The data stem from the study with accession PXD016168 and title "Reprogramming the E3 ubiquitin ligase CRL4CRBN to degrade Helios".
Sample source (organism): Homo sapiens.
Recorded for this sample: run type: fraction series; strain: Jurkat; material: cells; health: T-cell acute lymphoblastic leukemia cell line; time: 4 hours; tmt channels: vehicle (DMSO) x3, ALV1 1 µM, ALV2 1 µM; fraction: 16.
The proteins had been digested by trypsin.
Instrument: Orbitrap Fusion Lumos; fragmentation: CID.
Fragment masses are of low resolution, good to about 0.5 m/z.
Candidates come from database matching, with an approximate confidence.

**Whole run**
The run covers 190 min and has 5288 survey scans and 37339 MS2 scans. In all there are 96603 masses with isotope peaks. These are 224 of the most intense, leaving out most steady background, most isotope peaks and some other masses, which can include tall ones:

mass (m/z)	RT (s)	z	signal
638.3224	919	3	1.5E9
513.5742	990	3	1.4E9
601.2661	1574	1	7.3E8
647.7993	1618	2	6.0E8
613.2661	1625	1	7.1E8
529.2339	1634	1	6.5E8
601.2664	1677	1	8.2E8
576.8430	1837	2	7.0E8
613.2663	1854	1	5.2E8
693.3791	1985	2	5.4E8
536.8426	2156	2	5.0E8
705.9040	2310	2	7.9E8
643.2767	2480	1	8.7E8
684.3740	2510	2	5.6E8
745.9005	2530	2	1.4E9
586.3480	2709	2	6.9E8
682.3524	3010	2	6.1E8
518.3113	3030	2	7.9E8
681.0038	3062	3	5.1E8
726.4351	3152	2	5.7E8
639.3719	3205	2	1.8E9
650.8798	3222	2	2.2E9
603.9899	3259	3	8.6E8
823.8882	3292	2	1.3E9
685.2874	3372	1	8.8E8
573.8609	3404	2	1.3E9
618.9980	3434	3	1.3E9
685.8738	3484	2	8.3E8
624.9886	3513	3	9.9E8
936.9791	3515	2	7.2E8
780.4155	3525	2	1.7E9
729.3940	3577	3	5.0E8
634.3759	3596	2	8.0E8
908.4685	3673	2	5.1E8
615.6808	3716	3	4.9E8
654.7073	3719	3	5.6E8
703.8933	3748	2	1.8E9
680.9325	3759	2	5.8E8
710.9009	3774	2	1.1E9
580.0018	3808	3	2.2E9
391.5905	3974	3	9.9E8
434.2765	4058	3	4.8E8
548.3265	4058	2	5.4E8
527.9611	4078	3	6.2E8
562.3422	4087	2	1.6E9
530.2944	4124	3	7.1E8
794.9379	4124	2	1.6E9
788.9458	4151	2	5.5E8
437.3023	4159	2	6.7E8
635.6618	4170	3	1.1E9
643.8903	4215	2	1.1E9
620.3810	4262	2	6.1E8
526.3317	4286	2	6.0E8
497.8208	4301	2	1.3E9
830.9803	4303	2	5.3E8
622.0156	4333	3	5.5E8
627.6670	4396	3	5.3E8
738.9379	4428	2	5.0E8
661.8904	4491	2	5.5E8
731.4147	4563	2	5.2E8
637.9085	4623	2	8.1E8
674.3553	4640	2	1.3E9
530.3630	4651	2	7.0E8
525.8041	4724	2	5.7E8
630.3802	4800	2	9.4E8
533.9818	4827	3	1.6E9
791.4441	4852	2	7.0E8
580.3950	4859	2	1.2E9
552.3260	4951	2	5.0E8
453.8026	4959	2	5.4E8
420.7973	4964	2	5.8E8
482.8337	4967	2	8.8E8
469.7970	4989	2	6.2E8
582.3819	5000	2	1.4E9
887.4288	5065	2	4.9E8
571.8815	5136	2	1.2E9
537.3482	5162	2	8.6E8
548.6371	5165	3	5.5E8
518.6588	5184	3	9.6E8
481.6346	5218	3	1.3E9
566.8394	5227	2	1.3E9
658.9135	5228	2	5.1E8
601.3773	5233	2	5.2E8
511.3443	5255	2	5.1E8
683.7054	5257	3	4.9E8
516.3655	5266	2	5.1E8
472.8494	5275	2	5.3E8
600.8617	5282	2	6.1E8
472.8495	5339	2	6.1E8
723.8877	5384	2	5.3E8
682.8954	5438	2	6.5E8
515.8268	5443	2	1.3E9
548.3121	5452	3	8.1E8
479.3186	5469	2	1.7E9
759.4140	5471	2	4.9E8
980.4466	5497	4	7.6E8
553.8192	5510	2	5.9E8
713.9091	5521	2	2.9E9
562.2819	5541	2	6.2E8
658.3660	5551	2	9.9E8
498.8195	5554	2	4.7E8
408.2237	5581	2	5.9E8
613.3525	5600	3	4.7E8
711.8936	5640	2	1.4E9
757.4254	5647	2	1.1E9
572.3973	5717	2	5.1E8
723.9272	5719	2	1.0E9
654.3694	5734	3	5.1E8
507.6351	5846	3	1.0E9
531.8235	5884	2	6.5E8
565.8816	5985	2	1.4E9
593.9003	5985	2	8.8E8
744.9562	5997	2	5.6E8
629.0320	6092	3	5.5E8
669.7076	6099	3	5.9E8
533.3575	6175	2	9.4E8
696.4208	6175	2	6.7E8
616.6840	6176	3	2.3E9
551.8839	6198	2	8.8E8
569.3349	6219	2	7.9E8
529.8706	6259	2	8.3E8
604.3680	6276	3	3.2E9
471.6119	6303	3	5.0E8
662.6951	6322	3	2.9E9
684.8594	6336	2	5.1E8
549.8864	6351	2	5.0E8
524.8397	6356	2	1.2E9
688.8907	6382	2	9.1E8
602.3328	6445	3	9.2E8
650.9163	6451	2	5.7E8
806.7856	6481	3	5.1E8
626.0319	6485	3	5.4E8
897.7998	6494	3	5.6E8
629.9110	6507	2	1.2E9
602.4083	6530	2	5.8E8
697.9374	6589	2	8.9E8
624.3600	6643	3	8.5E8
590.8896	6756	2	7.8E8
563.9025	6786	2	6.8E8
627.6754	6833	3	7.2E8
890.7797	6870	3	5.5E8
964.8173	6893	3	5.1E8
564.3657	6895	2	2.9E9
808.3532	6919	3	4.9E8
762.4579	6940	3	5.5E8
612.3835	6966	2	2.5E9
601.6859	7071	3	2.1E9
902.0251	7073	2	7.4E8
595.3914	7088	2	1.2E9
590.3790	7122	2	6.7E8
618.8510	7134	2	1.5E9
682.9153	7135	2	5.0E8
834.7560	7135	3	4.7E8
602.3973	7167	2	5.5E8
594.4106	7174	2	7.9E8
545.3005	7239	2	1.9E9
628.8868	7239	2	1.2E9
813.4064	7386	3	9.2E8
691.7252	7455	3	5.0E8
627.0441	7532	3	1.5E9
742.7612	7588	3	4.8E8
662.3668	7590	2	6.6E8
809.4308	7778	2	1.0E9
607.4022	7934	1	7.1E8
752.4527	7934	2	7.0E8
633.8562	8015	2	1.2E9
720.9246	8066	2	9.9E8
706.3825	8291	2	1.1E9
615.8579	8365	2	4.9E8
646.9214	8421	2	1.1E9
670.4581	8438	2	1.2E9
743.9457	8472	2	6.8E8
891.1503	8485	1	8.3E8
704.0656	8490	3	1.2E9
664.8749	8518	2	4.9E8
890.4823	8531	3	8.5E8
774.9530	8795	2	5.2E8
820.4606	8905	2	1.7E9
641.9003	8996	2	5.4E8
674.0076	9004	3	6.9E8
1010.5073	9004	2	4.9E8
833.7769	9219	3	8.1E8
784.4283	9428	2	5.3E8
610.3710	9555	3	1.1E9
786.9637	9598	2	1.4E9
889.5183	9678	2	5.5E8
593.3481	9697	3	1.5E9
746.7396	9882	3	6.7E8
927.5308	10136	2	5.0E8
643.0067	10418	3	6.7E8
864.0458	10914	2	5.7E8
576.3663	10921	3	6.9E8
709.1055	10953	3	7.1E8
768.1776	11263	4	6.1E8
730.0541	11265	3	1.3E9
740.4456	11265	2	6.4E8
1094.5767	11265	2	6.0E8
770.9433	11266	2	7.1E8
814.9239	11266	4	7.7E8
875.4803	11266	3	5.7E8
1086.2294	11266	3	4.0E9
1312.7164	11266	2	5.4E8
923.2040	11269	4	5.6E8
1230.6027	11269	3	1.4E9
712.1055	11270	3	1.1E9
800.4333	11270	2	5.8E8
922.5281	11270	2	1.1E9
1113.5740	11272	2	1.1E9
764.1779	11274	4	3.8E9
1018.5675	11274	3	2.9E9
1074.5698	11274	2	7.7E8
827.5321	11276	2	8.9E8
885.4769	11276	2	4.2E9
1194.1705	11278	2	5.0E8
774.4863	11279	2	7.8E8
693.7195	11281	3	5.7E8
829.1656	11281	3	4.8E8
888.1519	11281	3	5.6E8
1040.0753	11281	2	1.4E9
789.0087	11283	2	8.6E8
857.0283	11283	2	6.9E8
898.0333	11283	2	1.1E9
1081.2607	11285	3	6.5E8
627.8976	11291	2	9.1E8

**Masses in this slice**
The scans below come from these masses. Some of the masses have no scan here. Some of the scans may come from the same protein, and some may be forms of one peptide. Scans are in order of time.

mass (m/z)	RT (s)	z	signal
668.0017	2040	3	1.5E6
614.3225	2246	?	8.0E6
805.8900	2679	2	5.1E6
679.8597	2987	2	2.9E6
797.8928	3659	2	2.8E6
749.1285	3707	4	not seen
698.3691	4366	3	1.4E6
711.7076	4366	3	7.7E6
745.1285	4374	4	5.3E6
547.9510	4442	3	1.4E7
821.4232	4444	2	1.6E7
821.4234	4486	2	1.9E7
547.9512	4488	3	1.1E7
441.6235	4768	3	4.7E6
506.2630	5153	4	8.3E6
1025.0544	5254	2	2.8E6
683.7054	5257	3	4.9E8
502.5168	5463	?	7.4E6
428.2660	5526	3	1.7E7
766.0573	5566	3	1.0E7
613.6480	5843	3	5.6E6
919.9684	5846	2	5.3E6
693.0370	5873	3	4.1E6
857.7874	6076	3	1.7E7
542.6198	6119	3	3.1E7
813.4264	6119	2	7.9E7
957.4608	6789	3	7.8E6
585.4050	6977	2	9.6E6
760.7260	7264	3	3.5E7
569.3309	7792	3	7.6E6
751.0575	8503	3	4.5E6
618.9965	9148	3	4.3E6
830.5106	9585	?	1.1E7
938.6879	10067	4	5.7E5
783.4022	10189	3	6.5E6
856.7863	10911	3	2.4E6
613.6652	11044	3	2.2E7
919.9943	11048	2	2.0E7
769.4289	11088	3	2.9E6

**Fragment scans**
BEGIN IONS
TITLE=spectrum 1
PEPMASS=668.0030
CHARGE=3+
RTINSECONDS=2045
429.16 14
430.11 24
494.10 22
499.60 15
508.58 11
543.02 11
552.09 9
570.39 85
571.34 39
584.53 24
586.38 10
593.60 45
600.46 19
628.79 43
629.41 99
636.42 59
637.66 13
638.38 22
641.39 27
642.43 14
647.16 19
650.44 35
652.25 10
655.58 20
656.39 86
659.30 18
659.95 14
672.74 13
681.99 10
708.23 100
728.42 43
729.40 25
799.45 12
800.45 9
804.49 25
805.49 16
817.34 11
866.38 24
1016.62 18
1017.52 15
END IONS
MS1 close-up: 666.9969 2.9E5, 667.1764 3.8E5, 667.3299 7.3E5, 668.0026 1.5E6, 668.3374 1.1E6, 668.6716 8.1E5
Top candidate: (+229.16)-IPESETESTASAPNSPR - 90%
From: Son of sevenless homolog 1 (SOS1, Q07889)
Labelled peaks:
- 570.39: y5
- 641.39: y6
- 728.42: y7
- 799.45: y8
- 656.39: b4
- 552.09: b8(2+)
- 543.02: b8-18(2+)
- 593.60: b9-18(2+)
- 628.79: b10-18(2+)
- 571.34: y5+i
- 642.43: y6+i
- 729.40: y7+i

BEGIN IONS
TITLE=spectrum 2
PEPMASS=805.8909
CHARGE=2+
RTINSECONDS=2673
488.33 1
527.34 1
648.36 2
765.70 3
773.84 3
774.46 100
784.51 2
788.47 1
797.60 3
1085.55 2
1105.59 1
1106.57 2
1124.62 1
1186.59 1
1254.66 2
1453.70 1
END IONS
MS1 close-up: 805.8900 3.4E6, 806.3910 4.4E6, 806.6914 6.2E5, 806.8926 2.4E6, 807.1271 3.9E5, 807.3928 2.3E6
Top candidate: (+229.16)-EEATMANEALM(+15.99)R - 50% or (+229.16)-EEATM(+15.99)ANEALMR - 10%
Same sequence; the site is what is uncertain.
From: Merlin (NF2, P35240), if the peptide is right
Labelled peaks, taking the likeliest candidate: nothing assigned

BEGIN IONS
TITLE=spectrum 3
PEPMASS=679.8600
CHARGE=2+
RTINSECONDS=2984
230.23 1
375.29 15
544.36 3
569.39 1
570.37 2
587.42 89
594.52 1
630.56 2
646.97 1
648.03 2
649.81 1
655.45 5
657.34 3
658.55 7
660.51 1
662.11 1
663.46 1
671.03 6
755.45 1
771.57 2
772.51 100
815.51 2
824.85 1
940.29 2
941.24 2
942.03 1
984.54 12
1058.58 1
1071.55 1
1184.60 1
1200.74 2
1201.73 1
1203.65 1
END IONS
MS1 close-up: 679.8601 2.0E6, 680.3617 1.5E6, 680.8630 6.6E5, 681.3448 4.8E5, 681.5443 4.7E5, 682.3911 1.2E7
Top candidate: (+229.16)-ANELDPDSLR - 99%
From: Histone acetyltransferase KAT6B (KAT6B, Q8WYB5)
Labelled peaks:
- 375.29: y3
- 587.42: y5
- 544.36: b3
- 657.34: b4
- 772.51: b5
- 984.54: b7
- 1071.55: b8
- 569.39: y5-18
- 570.37: y5-17
- 671.03: p-18(2+)

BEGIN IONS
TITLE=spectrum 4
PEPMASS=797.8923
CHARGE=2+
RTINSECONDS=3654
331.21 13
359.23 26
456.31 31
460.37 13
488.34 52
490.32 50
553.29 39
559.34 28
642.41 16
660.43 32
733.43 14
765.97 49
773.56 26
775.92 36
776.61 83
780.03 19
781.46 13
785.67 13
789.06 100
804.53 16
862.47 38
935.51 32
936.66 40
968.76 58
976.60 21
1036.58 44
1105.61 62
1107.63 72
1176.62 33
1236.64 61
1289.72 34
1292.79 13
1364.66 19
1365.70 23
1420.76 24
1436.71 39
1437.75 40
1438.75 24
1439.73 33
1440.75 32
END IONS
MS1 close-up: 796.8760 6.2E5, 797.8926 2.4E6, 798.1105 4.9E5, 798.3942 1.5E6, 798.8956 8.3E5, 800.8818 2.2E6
Top candidate: (+229.16)-EEATMANEALMR - 99%
From: Merlin (NF2, P35240)
Labelled peaks:
- 490.32: y4
- 733.43: y6
- 804.53: y7
- 935.51: y8
- 1036.58: y9
- 1107.63: y10
- 1236.64: y11
- 359.23: b1
- 488.34: b2
- 559.34: b3
- 660.43: b4
- 862.47: b6
- 976.60: b7
- 1105.61: b8
- 1176.62: b9
- 1289.72: b10
- 1420.76: b11
- 642.41: b4-18
- 773.56: b5-18
- 331.21: a1
- 460.37: a2
- 789.06: p-18(2+)

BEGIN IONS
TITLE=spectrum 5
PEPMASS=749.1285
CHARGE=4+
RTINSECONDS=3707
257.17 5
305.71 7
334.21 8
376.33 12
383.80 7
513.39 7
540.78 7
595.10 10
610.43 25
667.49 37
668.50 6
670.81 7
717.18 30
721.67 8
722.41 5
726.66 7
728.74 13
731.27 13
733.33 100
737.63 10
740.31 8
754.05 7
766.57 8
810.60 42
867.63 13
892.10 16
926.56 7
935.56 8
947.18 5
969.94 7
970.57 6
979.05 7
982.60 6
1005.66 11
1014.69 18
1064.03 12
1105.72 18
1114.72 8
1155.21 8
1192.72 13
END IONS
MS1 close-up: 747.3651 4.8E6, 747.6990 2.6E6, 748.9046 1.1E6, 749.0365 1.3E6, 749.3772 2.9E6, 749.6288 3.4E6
Top candidate: (+229.16)-QSRPC(+57.02)M(+15.99)EENELYSSAVTVGPHK(+229.16) - 99%
From: Docking protein 2 (DOK2, O60496)
Labelled peaks:
- 376.33: y1
- 513.39: y2
- 257.17: y2(2+)
- 610.43: y3
- 305.71: y3(2+)
- 667.49: y4
- 334.21: y4(2+)
- 766.57: y5
- 383.80: y5(2+)
- 867.63: y6
- 754.05: b10(2+)
- 810.60: b11(2+)
- 892.10: b12(2+)
- 935.56: b13(2+)
- 979.05: b14(2+)
- 1014.69: b15(2+)
- 1064.03: b16(2+)
- 1114.72: b17(2+)
- 1192.72: b19(2+)
- 926.56: b13-18(2+)
- 969.94: b14-18(2+)
- 1105.72: b17-18(2+)
- 1155.21: b18-18(2+)
- 1005.66: b15-18(2+) or b6
- 668.50: y4+i

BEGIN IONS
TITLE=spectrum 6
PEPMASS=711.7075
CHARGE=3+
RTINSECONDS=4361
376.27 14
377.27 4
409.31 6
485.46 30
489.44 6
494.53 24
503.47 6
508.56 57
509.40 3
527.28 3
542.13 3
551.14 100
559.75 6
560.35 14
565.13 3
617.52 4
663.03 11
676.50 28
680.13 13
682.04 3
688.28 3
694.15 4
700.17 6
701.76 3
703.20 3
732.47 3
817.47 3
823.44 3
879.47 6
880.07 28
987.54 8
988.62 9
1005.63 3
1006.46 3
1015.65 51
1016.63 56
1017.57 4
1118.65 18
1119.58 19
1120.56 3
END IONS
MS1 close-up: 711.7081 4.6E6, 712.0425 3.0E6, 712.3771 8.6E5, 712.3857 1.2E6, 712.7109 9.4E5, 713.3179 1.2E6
Top candidate: (+229.16)-DQSGAESTIPDADQLK(+229.16) - 99%
From: Centrosomal protein of 290 kDa (CEP290, O15078)
Labelled peaks:
- 376.27: y1
- 489.44: y2
- 617.52: y3
- 732.47: y4
- 1015.65: y7
- 508.56: y7(2+)
- 565.13: y8(2+)
- 560.35: b3
- 688.28: b5
- 817.47: b6
- 1005.63: b8
- 503.47: b8(2+)
- 1118.65: b9
- 879.47: b15(2+)
- 987.54: b8-18
- 494.53: b8-18(2+)
- 551.14: b9-18(2+)
- 377.27: y1+i

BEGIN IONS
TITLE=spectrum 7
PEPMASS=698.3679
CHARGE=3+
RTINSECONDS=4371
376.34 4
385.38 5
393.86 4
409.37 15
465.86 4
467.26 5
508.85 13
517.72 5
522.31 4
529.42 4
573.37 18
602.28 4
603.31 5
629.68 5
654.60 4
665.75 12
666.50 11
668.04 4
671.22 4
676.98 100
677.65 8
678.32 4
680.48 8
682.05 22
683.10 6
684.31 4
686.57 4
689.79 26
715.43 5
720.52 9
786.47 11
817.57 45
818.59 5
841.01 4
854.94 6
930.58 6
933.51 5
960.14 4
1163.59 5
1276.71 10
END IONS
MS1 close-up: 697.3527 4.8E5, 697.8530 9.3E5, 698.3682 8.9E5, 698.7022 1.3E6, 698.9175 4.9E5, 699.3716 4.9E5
Top candidate: (+229.16)-AAS(+27.99)DIAM(+15.99)TELPPTHPIR - 85%
From: 14-3-3 protein epsilon (YWHAE, P62258)
Labelled peaks:
- 385.38: y3
- 522.31: y4
- 720.52: y6
- 817.57: y7
- 409.37: y7(2+)
- 930.58: y8
- 465.86: y8(2+)
- 654.60: y11(2+)
- 689.79: y12(2+)
- 602.28: b4
- 715.43: b5
- 786.47: b6
- 933.51: b7
- 517.72: b8(2+)
- 1163.59: b9
- 1276.71: b10
- 854.94: b14(2+)
- 960.14: b16(2+)
- 508.85: b8-18(2+)
- 573.37: b9-18(2+)
- 818.59: y7+i

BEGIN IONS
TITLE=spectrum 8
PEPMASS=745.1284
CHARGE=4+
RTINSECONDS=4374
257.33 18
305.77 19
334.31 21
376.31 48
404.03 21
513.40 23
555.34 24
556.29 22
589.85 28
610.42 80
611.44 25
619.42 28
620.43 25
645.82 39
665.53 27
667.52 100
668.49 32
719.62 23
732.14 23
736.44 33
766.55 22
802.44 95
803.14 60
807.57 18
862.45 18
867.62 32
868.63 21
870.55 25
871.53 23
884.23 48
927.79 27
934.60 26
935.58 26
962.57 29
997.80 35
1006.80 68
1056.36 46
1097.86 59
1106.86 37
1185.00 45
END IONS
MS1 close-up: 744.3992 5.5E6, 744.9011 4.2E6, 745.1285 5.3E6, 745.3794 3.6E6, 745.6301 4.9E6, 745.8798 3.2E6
Against scan 5, the neutral mass is about 16.00 Da lighter. The peaks in common include that scan's y2, y2(2+), y3, y3(2+), y4, y4(2+), y5 and y6. Moved by the same mass, divided by the ion's charge: scan 5's b11(2+) to 802.44, b12(2+) to 884.23, b13(2+) to 927.79, b15(2+) to 1006.80, b16(2+) to 1056.36.
Top candidate: (+229.16)-QSRPC(+57.02)MEENELYSSAVTVGPHK(+229.16) - 99%
From: Docking protein 2 (DOK2, O60496)
Labelled peaks:
- 376.31: y1
- 513.40: y2
- 257.33: y2(2+)
- 610.42: y3
- 305.77: y3(2+)
- 667.52: y4
- 334.31: y4(2+)
- 766.55: y5
- 867.62: y6
- 802.44: b11(2+)
- 884.23: b12(2+)
- 927.79: b13(2+)
- 1006.80: b15(2+)
- 1056.36: b16(2+)
- 1106.86: b17(2+)
- 1185.00: b19(2+)
- 611.44: y3+i
- 668.49: y4+i
- 868.63: y6+i

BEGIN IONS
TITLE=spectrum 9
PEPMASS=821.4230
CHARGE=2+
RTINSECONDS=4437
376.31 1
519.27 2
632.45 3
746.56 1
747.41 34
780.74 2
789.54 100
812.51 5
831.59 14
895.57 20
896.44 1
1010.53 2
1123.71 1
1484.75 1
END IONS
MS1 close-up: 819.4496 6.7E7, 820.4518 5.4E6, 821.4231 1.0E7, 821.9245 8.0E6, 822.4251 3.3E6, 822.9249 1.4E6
Top candidate: (+229.16)-C(+57.02)EIDPM(+15.99)FQK(+229.16) - 99%
From: Condensin complex subunit 2 (NCAPH, Q15003)
Labelled peaks:
- 376.31: y1
- 895.57: y5
- 1010.53: y6
- 519.27: b2
- 632.45: b3
- 747.41: b4
- 812.51: p-18(2+)
- 896.44: y5+i

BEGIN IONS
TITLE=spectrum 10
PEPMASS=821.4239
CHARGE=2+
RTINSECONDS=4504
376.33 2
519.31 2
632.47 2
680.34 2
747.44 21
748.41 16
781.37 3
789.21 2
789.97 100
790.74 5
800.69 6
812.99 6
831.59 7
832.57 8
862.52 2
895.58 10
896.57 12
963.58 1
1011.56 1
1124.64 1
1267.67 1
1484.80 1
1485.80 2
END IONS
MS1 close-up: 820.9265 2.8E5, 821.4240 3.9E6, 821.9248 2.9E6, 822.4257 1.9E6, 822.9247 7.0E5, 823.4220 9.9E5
Same precursor as scan 9. Shared peaks include scan 9's b2, b3, b4, y1 and y5.
Top candidate: (+229.16)-C(+57.02)EIDPM(+15.99)FQK(+229.16) - 99%
From: Condensin complex subunit 2 (NCAPH, Q15003)
Labelled peaks:
- 376.33: y1
- 895.58: y5
- 519.31: b2
- 632.47: b3
- 747.44: b4
- 781.37: y4-17

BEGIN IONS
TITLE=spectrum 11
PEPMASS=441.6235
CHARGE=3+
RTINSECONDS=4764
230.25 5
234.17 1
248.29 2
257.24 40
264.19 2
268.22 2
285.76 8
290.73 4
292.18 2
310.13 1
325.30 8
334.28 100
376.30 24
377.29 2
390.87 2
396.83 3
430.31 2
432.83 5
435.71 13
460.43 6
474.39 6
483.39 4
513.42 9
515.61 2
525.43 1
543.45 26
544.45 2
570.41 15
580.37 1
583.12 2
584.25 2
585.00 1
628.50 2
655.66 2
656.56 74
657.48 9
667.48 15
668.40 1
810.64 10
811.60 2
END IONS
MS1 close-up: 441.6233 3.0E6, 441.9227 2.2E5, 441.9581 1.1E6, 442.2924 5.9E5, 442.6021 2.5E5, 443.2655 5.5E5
Top candidate: (+229.16)-LSLLPGHK(+229.16) - 99%
From: Protein-glucosylgalactosylhydroxylysine glucosidase (PGGHG, Q32M88)
Labelled peaks:
- 376.30: y1
- 513.42: y2
- 257.24: y2(2+)
- 570.41: y3
- 285.76: y3(2+)
- 667.48: y4
- 334.28: y4(2+)
- 390.87: y5(2+)
- 543.45: b3
- 656.56: b4
- 810.64: b6
- 474.39: b7(2+)
- 396.83: b6-18(2+)
- 435.71: p-18(3+)
- 544.45: b3+i
- 657.48: b4+i
- 668.40: y4+i
- 811.60: b6+i

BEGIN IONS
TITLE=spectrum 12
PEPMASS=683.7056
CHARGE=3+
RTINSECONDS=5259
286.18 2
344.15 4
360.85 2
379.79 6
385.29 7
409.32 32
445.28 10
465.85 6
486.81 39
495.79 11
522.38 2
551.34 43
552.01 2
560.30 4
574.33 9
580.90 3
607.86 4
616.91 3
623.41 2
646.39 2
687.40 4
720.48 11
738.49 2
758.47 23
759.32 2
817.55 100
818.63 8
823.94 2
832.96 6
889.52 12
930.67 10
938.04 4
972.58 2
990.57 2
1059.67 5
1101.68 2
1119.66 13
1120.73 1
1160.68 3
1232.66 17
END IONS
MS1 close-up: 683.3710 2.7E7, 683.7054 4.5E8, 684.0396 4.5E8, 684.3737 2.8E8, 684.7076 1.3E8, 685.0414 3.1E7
Against scan 7, the neutral mass is about 43.99 Da lighter. Shared peaks include scan 7's y3, y4, y6, y7, y7(2+), y8 and y8(2+). Moved by the same mass, divided by the ion's charge: scan 7's b7 to 889.52, b8(2+) to 495.79, b9 to 1119.66, b10 to 1232.66, b14(2+) to 832.96.
Top candidate: (+229.16)-AASDIAMTELPPTHPIR - 99%
From: 14-3-3 protein epsilon (YWHAE, P62258)
Labelled peaks:
- 385.29: y3
- 522.38: y4
- 623.41: y5
- 720.48: y6
- 817.55: y7
- 409.32: y7(2+)
- 930.67: y8
- 465.85: y8(2+)
- 1059.67: y9
- 1160.68: y10
- 580.90: y10(2+)
- 574.33: b4
- 687.40: b5
- 758.47: b6
- 379.79: b6(2+)
- 889.52: b7
- 445.28: b7(2+)
- 990.57: b8
- 495.79: b8(2+)
- 1119.66: b9
- 1232.66: b10
- 616.91: b10(2+)
- 832.96: b14(2+)
- 938.04: b16(2+)
- 972.58: b8-18
- 486.81: b8-18(2+)
- 551.34: b9-18(2+)
- 607.86: b10-18(2+)
- 759.32: b6+i
- 818.63: y7+i
- 1120.73: b9+i

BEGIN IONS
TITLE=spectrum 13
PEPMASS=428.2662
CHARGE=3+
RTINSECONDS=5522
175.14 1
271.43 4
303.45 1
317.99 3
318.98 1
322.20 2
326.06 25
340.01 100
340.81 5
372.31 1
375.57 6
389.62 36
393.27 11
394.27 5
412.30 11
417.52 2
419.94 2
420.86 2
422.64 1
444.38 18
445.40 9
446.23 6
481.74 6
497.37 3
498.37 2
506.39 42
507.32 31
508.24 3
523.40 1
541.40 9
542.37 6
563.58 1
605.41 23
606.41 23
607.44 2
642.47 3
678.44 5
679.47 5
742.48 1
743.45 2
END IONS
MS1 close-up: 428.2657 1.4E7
Top candidate: (+229.16)-TLPHVLAFR - 99%
From: Protein-glucosylgalactosylhydroxylysine glucosidase (PGGHG, Q32M88)
Labelled peaks:
- 393.27: y3
- 506.39: y4
- 605.41: y5
- 742.48: y6
- 444.38: b2
- 541.40: b3
- 678.44: b4
- 340.01: b4(2+)
- 389.62: b5(2+)

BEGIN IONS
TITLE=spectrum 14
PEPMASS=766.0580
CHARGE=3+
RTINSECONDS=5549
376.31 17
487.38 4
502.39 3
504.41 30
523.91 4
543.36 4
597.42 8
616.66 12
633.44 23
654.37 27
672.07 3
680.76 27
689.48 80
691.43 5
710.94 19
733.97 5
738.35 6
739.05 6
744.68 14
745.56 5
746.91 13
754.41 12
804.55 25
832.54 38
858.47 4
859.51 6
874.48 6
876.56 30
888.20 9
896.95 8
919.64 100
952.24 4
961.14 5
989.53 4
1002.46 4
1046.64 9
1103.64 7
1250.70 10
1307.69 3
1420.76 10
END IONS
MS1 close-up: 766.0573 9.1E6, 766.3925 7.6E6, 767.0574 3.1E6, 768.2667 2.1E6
Top candidate: (+229.16)-LTSC(+57.02)IDPSM(+15.99)GLNEEQK(+229.16) - 99%
From: Isobutyryl-CoA dehydrogenase, mitochondrial (ACAD8, Q9UKU7)
Labelled peaks:
- 376.31: y1
- 504.41: y2
- 633.44: y3
- 876.56: y5
- 989.53: y6
- 1046.64: y7
- 523.91: y7(2+)
- 597.42: y8(2+)
- 689.48: y10(2+)
- 746.91: y11(2+)
- 691.43: b4
- 804.55: b5
- 919.64: b6
- 1103.64: b8
- 1250.70: b9
- 1307.69: b10
- 654.37: b10(2+)
- 1420.76: b11
- 710.94: b11(2+)
- 832.54: b13(2+)
- 896.95: b14(2+)
- 961.14: b15(2+)
- 487.38: y2-17
- 858.47: y5-18
- 859.51: y5-17
- 874.48: y13-18(2+)
- 543.36: b8-18(2+)
- 888.20: b14-18(2+)
- 952.24: b15-18(2+)
- 680.76: y10-18(2+) or y10-17(2+)

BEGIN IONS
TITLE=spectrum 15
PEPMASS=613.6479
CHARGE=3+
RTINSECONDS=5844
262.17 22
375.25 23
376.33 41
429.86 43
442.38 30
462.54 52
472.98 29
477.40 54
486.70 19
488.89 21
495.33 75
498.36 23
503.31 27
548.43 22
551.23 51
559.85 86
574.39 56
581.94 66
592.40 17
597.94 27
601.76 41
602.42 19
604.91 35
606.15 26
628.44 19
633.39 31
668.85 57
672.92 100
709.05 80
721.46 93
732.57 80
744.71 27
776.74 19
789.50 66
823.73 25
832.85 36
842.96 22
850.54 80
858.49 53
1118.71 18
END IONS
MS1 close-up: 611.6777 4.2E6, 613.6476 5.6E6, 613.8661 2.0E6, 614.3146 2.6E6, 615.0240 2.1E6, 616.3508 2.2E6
Top candidate: (+229.16)-ALTDNNMEFAQISR - 99%
From: E3 ubiquitin-protein ligase SHPRH (SHPRH, Q149N8)
Labelled peaks:
- 262.17: y2
- 375.25: y3
- 503.31: y4
- 574.39: y5
- 721.46: y6
- 850.54: y7
- 548.43: y9(2+)
- 858.49: b6
- 495.33: b7(2+)
- 1118.71: b8
- 559.85: b8(2+)
- 633.39: b9(2+)
- 668.85: b10(2+)
- 789.50: b12(2+)
- 832.85: b13(2+)
- 498.36: b3-17
- 602.42: a4

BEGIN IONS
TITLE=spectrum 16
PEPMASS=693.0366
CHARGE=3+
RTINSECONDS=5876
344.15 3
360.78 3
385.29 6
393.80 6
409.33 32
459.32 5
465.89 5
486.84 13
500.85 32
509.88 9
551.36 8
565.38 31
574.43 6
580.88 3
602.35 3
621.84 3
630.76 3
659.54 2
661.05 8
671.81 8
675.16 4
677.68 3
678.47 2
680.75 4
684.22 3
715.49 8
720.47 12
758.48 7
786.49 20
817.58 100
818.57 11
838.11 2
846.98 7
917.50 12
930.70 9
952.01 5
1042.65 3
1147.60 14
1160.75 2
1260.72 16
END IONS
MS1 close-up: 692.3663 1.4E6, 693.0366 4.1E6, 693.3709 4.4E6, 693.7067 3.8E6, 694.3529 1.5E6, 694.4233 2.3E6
Against scan 7, this peptide measures about 15.99 Da lighter. Shared peaks include scan 7's b5, b6, y3, y6, y7, y7(2+), y8 and y8(2+). Moved by the same mass, divided by the ion's charge: that scan's b7 to 917.50, b8(2+) to 509.88, b9 to 1147.60, b10 to 1260.72, b14(2+) to 846.98.
Top candidate: (+229.16)-AAS(+27.99)DIAMTELPPTHPIR - 85%
From: 14-3-3 protein epsilon (YWHAE, P62258)
Labelled peaks:
- 385.29: y3
- 720.47: y6
- 360.78: y6(2+)
- 817.58: y7
- 409.33: y7(2+)
- 930.70: y8
- 465.89: y8(2+)
- 1160.75: y10
- 580.88: y10(2+)
- 602.35: b4
- 715.49: b5
- 786.49: b6
- 917.50: b7
- 509.88: b8(2+)
- 1147.60: b9
- 1260.72: b10
- 846.98: b14(2+)
- 952.01: b16(2+)
- 1042.65: y9-17
- 486.84: y13-18(3+)
- 500.85: b8-18(2+)
- 565.38: b9-18(2+)
- 621.84: b10-18(2+)
- 838.11: b14-18(2+)
- 459.32: a3
- 758.48: a6
- 818.57: y7+i

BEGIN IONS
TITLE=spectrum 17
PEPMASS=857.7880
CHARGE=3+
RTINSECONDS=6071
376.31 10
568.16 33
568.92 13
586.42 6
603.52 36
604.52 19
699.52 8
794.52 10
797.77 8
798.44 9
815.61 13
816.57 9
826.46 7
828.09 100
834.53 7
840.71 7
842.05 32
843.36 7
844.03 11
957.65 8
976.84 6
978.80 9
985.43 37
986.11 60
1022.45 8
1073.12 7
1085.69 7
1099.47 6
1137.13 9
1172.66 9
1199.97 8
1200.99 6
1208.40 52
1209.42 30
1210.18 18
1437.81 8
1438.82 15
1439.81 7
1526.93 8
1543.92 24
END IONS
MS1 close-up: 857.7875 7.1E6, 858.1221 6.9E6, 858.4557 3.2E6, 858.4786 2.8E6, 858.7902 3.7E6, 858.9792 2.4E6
Top candidate: (+229.16)-AQTSLESQFTDRYPDNLK(+229.16) - 90%
From: Thyroid transcription factor 1-associated protein 26 (CCDC59, Q9P031)
Labelled peaks:
- 376.31: y1
- 603.52: y3
- 815.61: y5
- 978.80: y6
- 568.16: y7(2+)
- 1437.81: b11
- 797.77: b12(2+)
- 985.43: b15(2+)
- 586.42: y3-17
- 798.44: y5-17
- 604.52: y3+i

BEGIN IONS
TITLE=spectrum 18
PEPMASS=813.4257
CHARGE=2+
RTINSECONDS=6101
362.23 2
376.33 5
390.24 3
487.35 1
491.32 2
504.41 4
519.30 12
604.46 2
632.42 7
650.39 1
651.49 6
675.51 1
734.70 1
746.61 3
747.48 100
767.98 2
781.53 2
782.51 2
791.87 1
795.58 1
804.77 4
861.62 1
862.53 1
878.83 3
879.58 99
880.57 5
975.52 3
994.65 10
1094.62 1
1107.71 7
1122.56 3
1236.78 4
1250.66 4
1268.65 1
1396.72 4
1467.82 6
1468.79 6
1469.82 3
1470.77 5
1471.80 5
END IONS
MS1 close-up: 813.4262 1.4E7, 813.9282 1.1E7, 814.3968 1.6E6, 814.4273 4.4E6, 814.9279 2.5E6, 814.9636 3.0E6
Against scan 9, this peptide measures about 15.99 Da lighter. The peaks in common include scan 9's b2, b3, b4 and y1. Moved by the same mass: that scan's y5 to 879.58, y6 to 994.65.
Top candidate: (+229.16)-C(+57.02)EIDPMFQK(+229.16) - 99%
From: Condensin complex subunit 2 (NCAPH, Q15003)
Labelled peaks:
- 376.33: y1
- 504.41: y2
- 651.49: y3
- 879.58: y5
- 994.65: y6
- 1107.71: y7
- 1236.78: y8
- 390.24: b1
- 519.30: b2
- 632.42: b3
- 747.48: b4
- 975.52: b6
- 1122.56: b7
- 1250.66: b8
- 491.32: a2
- 880.57: y5+i

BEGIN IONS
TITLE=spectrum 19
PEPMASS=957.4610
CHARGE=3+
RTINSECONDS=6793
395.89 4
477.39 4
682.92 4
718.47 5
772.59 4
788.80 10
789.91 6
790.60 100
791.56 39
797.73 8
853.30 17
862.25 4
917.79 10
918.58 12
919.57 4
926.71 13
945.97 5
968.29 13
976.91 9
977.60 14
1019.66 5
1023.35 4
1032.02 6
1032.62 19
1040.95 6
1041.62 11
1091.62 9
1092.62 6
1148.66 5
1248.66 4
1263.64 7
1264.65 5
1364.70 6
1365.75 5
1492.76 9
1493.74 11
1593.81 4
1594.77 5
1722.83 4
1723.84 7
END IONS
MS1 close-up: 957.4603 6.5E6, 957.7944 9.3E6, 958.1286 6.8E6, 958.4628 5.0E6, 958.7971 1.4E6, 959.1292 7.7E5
Top candidate: (+229.16)-PFMLDEEGDTQTEETQPSETK(+229.16) - 99%
From: Eukaryotic translation initiation factor 2 subunit 2 (EIF2S2, P20042)
Labelled peaks:
- 477.39: y2
- 790.60: y5
- 395.89: y5(2+)
- 918.58: y6
- 718.47: b4
- 1091.62: b7
- 1263.64: b9
- 1364.70: b10
- 682.92: b10(2+)
- 1492.76: b11
- 1593.81: b12
- 797.73: b12(2+)
- 926.71: b14(2+)
- 976.91: b15(2+)
- 1040.95: b16(2+)
- 772.59: y5-18
- 945.97: y15-18(2+)
- 917.79: b14-18(2+)
- 968.29: b15-18(2+)
- 1032.02: b16-18(2+)
- 788.80: b12-18(2+) or b12-17(2+)
- 791.56: y5+i
- 919.57: y6+i
- 1092.62: b7+i
- 1264.65: b9+i
- 1365.75: b10+i
- 1594.77: b12+i

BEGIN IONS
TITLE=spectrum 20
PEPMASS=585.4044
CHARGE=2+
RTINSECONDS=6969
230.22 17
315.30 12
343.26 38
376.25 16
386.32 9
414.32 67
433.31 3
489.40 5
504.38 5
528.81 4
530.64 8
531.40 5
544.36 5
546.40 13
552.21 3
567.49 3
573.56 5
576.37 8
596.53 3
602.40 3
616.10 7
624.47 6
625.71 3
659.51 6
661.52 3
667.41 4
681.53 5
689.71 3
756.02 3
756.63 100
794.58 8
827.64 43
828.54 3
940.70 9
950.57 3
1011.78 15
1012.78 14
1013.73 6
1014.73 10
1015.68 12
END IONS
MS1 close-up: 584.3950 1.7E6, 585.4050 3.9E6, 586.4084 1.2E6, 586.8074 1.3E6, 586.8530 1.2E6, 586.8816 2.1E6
Top candidate: (+229.16)-LAPLGLK(+229.16) - 99%
From: MAX gene-associated protein (MGA, Q8IWI9)
Labelled peaks:
- 376.25: y1
- 489.40: y2
- 546.40: y3
- 659.51: y4
- 756.63: y5
- 827.64: y6
- 343.26: b1
- 414.32: b2
- 624.47: b4
- 681.53: b5
- 794.58: b6
- 315.30: a1
- 386.32: a2
- 596.53: a4
- 828.54: y6+i

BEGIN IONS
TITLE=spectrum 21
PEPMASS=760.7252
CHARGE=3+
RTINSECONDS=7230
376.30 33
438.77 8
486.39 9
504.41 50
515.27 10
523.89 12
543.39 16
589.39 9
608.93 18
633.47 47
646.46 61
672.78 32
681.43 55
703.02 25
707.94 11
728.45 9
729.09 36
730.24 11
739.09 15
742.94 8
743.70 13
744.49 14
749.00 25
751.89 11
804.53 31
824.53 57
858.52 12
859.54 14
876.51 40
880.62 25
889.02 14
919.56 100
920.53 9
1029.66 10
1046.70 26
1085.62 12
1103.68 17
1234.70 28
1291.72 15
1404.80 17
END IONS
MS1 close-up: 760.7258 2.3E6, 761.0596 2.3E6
Compared with scan 14, the neutral mass is about 16.00 Da lighter. Recurring here: scan 14's b6, b8, y1, y2, y3, y5, y7 and y7(2+). Moved by the same mass, divided by the ion's charge: scan 14's b9 to 1234.70, b10 to 1291.72, b10(2+) to 646.46, b11 to 1404.80, b11(2+) to 703.02.
Top candidate: (+229.16)-LTSC(+57.02)IDPSMGLNEEQK(+229.16) - 99%
From: Isobutyryl-CoA dehydrogenase, mitochondrial (ACAD8, Q9UKU7)
Labelled peaks:
- 376.30: y1
- 504.41: y2
- 633.47: y3
- 876.51: y5
- 438.77: y5(2+)
- 1046.70: y7
- 523.89: y7(2+)
- 589.39: y8(2+)
- 681.43: y10(2+)
- 739.09: y11(2+)
- 804.53: b5
- 919.56: b6
- 1103.68: b8
- 1234.70: b9
- 1291.72: b10
- 646.46: b10(2+)
- 1404.80: b11
- 703.02: b11(2+)
- 824.53: b13(2+)
- 889.02: b14(2+)
- 486.39: y2-18
- 744.49: y4-18
- 858.52: y5-18
- 859.54: y5-17
- 1029.66: y7-17
- 1085.62: b8-18
- 543.39: b8-18(2+)
- 608.93: b9-18(2+)
- 920.53: b6+i

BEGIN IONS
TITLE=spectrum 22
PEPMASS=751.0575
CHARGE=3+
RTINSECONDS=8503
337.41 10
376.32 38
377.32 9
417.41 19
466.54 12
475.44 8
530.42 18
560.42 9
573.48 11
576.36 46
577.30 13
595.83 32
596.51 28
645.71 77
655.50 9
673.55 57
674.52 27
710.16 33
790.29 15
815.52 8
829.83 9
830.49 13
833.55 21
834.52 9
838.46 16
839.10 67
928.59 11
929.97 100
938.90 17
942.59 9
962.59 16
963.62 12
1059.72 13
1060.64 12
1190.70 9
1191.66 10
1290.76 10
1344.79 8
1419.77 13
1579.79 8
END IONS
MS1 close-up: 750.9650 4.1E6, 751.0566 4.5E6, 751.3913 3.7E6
Top candidate: (+229.16)-IC(+57.02)LDEAQMVEC(+57.02)PTVK(+229.16) - 99%
From: E3 ubiquitin-protein ligase SHPRH (SHPRH, Q149N8)
Labelled peaks:
- 376.32: y1
- 475.44: y2
- 576.36: y3
- 673.55: y4
- 337.41: y4(2+)
- 833.55: y5
- 417.41: y5(2+)
- 962.59: y6
- 466.54: b6(2+)
- 1059.72: b7
- 530.42: b7(2+)
- 1190.70: b8
- 595.83: b8(2+)
- 645.71: b9(2+)
- 710.16: b10(2+)
- 790.29: b11(2+)
- 838.46: b12(2+)
- 938.90: b14(2+)
- 655.50: y4-18
- 815.52: y5-18
- 377.32: y1+i
- 577.30: y3+i
- 674.52: y4+i
- 834.52: y5+i
- 963.62: y6+i

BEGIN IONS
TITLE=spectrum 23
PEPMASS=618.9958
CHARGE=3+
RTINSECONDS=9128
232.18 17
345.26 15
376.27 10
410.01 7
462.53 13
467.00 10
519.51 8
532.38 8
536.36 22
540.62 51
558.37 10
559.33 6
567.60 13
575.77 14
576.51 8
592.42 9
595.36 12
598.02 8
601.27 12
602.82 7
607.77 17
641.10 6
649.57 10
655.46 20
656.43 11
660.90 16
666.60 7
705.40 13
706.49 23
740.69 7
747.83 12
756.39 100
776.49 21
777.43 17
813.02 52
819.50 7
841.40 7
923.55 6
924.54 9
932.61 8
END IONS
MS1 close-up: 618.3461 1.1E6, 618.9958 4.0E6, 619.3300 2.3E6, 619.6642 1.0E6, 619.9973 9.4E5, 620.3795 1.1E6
Top candidate: (+229.16)-LPSQYNFAM(+15.99)NVLGR - 99%
From: Nuclear pore membrane glycoprotein 210 (NUP210, Q8TEM1)
Labelled peaks:
- 232.18: y2
- 345.26: y3
- 558.37: y5
- 705.40: y6
- 776.49: y7
- 923.55: y8
- 462.53: y8(2+)
- 519.51: y9(2+)
- 601.27: y10(2+)
- 655.46: b4
- 932.61: b6
- 540.62: b7(2+)
- 575.77: b8(2+)
- 649.57: b9(2+)
- 706.49: b10(2+)
- 656.43: b4+i

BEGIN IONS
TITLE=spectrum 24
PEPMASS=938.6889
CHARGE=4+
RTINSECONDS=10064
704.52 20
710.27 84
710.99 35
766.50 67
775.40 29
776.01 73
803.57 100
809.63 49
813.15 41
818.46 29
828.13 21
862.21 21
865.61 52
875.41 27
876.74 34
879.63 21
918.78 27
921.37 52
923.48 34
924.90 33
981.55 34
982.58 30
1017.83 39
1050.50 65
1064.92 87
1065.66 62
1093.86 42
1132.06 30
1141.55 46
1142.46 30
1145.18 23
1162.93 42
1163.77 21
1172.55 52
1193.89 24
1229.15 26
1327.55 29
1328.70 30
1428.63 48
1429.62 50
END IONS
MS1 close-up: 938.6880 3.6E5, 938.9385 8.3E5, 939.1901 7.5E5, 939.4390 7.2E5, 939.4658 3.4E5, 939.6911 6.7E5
Top candidate: (+229.16)-SMLLNYQHHWIVDNM(+15.99)PVTWC(+57.02)YDVEDGQR - 75% or (+229.16)-SM(+15.99)LLNYQHHWIVDNMPVTWC(+57.02)YDVEDGQR - 15%
Same sequence; the site is what is uncertain.
From: Transmembrane 9 superfamily member 2 (TM9SF2, Q99805)
Labelled peaks, taking the likeliest candidate:
- 818.46: y7
- 981.55: y8
- 1141.55: y9
- 1327.55: y10
- 1428.63: y11
- 813.15: y13(2+)
- 876.74: b12(2+)
- 710.27: b15(3+)
- 1162.93: b17(2+)
- 1050.50: y17(2+) or b23(3+)
- 1064.92: b15(2+) or y25(3+)
- 1142.46: y9+i
- 1429.62: y11+i

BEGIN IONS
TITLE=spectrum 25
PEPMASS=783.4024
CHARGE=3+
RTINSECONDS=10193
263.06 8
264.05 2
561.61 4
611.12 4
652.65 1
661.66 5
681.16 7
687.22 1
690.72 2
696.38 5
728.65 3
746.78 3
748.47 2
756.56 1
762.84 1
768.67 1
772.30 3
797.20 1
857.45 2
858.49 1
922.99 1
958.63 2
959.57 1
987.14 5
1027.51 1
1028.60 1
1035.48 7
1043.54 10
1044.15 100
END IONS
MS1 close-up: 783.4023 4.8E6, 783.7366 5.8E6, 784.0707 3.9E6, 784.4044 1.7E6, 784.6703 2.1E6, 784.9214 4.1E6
Top candidate: (+229.16)-TGTQMPIYVTGITNHQNPF - 90%
From: Nuclear pore membrane glycoprotein 210 (NUP210, Q8TEM1)
Labelled peaks:
- 263.06: y2
- 857.45: y7
- 1027.51: y9
- 748.47: b5
- 958.63: b7
- 611.12: b9(2+)
- 661.66: b10(2+)
- 746.78: b12(2+)
- 1043.54: b17(2+)
- 681.16: b11-18(2+)
- 858.49: y7+i
- 959.57: b7+i
- 1028.60: y9+i

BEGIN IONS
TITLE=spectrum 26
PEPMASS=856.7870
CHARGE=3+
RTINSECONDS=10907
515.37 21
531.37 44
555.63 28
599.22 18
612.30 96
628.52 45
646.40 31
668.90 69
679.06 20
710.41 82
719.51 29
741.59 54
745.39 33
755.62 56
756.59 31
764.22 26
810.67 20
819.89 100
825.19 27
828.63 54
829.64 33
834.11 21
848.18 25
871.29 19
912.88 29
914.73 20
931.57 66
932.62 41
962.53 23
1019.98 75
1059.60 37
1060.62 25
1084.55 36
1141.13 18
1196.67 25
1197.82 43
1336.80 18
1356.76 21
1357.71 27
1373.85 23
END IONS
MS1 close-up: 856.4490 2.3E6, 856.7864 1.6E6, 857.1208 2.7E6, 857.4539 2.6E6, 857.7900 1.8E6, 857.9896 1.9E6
Top candidate: (+229.16)-ATLIISPSSIC(+57.02)HQWVDEINR - 99%
From: E3 ubiquitin-protein ligase SHPRH (SHPRH, Q149N8)
Labelled peaks:
- 531.37: y4
- 646.40: y5
- 745.39: y6
- 931.57: y7
- 1059.60: y8
- 1196.67: y9
- 1356.76: y10
- 679.06: y10(2+)
- 871.29: y14(2+)
- 914.73: y15(2+)
- 515.37: b3
- 628.52: b4
- 741.59: b5
- 828.63: b6
- 755.62: b12(2+)
- 819.89: b13(2+)
- 912.88: b14(2+)
- 1019.98: b16(2+)
- 1197.82: b19(2+)
- 810.67: b13-18(2+) or b6-18
- 829.64: b6+i
- 932.62: y7+i
- 1060.62: y8+i

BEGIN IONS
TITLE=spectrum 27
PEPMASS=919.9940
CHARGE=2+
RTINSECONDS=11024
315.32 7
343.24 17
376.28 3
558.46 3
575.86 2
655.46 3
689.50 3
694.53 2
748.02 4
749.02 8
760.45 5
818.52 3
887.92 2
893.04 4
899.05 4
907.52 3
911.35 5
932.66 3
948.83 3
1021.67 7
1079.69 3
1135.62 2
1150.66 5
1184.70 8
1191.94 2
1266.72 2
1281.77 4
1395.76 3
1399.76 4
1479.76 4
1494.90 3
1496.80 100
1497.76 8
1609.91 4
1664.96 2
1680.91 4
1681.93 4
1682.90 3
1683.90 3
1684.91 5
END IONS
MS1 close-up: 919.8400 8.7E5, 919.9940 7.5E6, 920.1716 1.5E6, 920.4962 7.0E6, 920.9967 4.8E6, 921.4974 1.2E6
Compared with scan 23, this peptide measures about 15.99 Da lighter. Recurring here: scan 23's b4, b6 and y5. Shifted by that mass: that scan's y6 to 689.50, y7 to 760.45, y8 to 907.52.
Top candidate: (+229.16)-LPSQYNFAMNVLGR - 99%
From: Nuclear pore membrane glycoprotein 210 (NUP210, Q8TEM1)
Labelled peaks:
- 558.46: y5
- 689.50: y6
- 760.45: y7
- 907.52: y8
- 1021.67: y9
- 1184.70: y10
- 1399.76: y12
- 1496.80: y13
- 749.02: y13(2+)
- 343.24: b1
- 655.46: b4
- 818.52: b5
- 932.66: b6
- 1079.69: b7
- 1150.66: b8
- 1281.77: b9
- 1395.76: b10
- 1494.90: b11
- 1664.96: b13
- 1479.76: y13-17
- 315.32: a1
- 1497.76: y13+i

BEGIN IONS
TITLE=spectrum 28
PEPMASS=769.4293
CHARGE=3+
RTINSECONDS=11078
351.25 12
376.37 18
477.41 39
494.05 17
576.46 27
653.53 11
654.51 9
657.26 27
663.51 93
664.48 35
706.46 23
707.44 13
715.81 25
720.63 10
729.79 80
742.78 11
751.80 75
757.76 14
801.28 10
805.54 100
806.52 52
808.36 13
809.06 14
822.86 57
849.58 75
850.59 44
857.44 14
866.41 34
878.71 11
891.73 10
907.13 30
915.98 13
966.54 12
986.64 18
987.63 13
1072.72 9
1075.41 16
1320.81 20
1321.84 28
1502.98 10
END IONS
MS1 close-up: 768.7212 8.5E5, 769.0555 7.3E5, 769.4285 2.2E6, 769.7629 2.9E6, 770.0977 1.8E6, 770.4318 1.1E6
Top candidate: (+229.16)-SFGNAVPGLTFHWSVTK(+229.16) - 99%
From: Nuclear pore membrane glycoprotein 210 (NUP210, Q8TEM1)
Labelled peaks:
- 376.37: y1
- 477.41: y2
- 576.46: y3
- 663.51: y4
- 849.58: y5
- 986.64: y6
- 494.05: y6(2+)
- 751.80: y11(2+)
- 801.28: y12(2+)
- 706.46: b5
- 805.54: b6
- 1072.72: b9
- 1320.81: b11
- 729.79: b12(2+)
- 822.86: b13(2+)
- 866.41: b14(2+)
- 720.63: b12-18(2+)
- 664.48: y4+i
- 707.44: b5+i
- 806.52: b6+i
- 850.59: y5+i
- 987.63: y6+i

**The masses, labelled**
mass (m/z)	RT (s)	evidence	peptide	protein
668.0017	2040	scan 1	(+229.16)-IPESETESTASAPNSPR	SOS1
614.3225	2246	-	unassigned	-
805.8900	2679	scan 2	(+229.16)-EEATMANEALM(+15.99)R (uncertain)	NF2, if the peptide is right
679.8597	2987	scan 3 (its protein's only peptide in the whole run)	(+229.16)-ANELDPDSLR	KAT6B (rests on one peptide)
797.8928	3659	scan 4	(+229.16)-EEATMANEALMR	NF2
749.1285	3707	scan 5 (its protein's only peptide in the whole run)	(+229.16)-QSRPC(+57.02)M(+15.99)EENELYSSAVTVGPHK(+229.16)	DOK2 (rests on one peptide)
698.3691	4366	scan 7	(+229.16)-AAS(+27.99)DIAM(+15.99)TELPPTHPIR	YWHAE
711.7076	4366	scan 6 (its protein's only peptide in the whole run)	(+229.16)-DQSGAESTIPDADQLK(+229.16)	CEP290 (rests on one peptide)
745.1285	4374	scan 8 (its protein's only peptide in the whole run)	(+229.16)-QSRPC(+57.02)MEENELYSSAVTVGPHK(+229.16)	DOK2 (rests on one peptide)
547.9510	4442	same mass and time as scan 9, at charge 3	(+229.16)-C(+57.02)EIDPM(+15.99)FQK(+229.16)	NCAPH
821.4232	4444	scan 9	(+229.16)-C(+57.02)EIDPM(+15.99)FQK(+229.16)	NCAPH
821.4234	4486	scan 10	(+229.16)-C(+57.02)EIDPM(+15.99)FQK(+229.16)	NCAPH
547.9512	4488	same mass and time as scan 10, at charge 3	(+229.16)-C(+57.02)EIDPM(+15.99)FQK(+229.16)	NCAPH
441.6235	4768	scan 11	(+229.16)-LSLLPGHK(+229.16)	PGGHG
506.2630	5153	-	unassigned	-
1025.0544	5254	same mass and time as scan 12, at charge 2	(+229.16)-AASDIAMTELPPTHPIR	YWHAE
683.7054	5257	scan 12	(+229.16)-AASDIAMTELPPTHPIR	YWHAE
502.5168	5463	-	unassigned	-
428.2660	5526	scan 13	(+229.16)-TLPHVLAFR	PGGHG
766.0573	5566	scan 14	(+229.16)-LTSC(+57.02)IDPSM(+15.99)GLNEEQK(+229.16)	ACAD8
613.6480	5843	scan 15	(+229.16)-ALTDNNMEFAQISR	SHPRH
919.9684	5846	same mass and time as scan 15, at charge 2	(+229.16)-ALTDNNMEFAQISR	SHPRH
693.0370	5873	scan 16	(+229.16)-AAS(+27.99)DIAMTELPPTHPIR	YWHAE
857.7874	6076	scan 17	(+229.16)-AQTSLESQFTDRYPDNLK(+229.16)	CCDC59
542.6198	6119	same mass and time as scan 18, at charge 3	(+229.16)-C(+57.02)EIDPMFQK(+229.16)	NCAPH
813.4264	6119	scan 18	(+229.16)-C(+57.02)EIDPMFQK(+229.16)	NCAPH
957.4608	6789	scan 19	(+229.16)-PFMLDEEGDTQTEETQPSETK(+229.16)	EIF2S2
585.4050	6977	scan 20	(+229.16)-LAPLGLK(+229.16)	MGA
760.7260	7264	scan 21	(+229.16)-LTSC(+57.02)IDPSMGLNEEQK(+229.16)	ACAD8
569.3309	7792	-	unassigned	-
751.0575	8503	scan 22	(+229.16)-IC(+57.02)LDEAQMVEC(+57.02)PTVK(+229.16)	SHPRH
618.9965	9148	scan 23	(+229.16)-LPSQYNFAM(+15.99)NVLGR	NUP210
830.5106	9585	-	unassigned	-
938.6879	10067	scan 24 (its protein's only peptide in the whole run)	(+229.16)-SMLLNYQHHWIVDNM(+15.99)PVTWC(+57.02)YDVEDGQR (site uncertain)	TM9SF2 (rests on one peptide)
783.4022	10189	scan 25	(+229.16)-TGTQMPIYVTGITNHQNPF	NUP210
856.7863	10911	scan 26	(+229.16)-ATLIISPSSIC(+57.02)HQWVDEINR	SHPRH
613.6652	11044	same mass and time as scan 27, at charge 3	(+229.16)-LPSQYNFAMNVLGR	NUP210
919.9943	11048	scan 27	(+229.16)-LPSQYNFAMNVLGR	NUP210
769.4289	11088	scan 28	(+229.16)-SFGNAVPGLTFHWSVTK(+229.16)	NUP210

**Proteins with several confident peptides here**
- Scans 11 and 13: 2 peptides of Protein-glucosylgalactosylhydroxylysine glucosidase (PGGHG, Q32M88). These scans cover residues 109-117 and 669-676 of its 737 residues.
- Scans 15, 22 and 26: 3 peptides of E3 ubiquitin-protein ligase SHPRH (SHPRH, Q149N8). These scans cover residues 717-736, 816-830 and 1547-1560 of its 1683 residues.
- Scans 23, 25, 27 and 28: 3 peptides of Nuclear pore membrane glycoprotein 210 (NUP210, Q8TEM1). These scans cover residues 1181-1216 and 1233-1246 of its 1887 residues.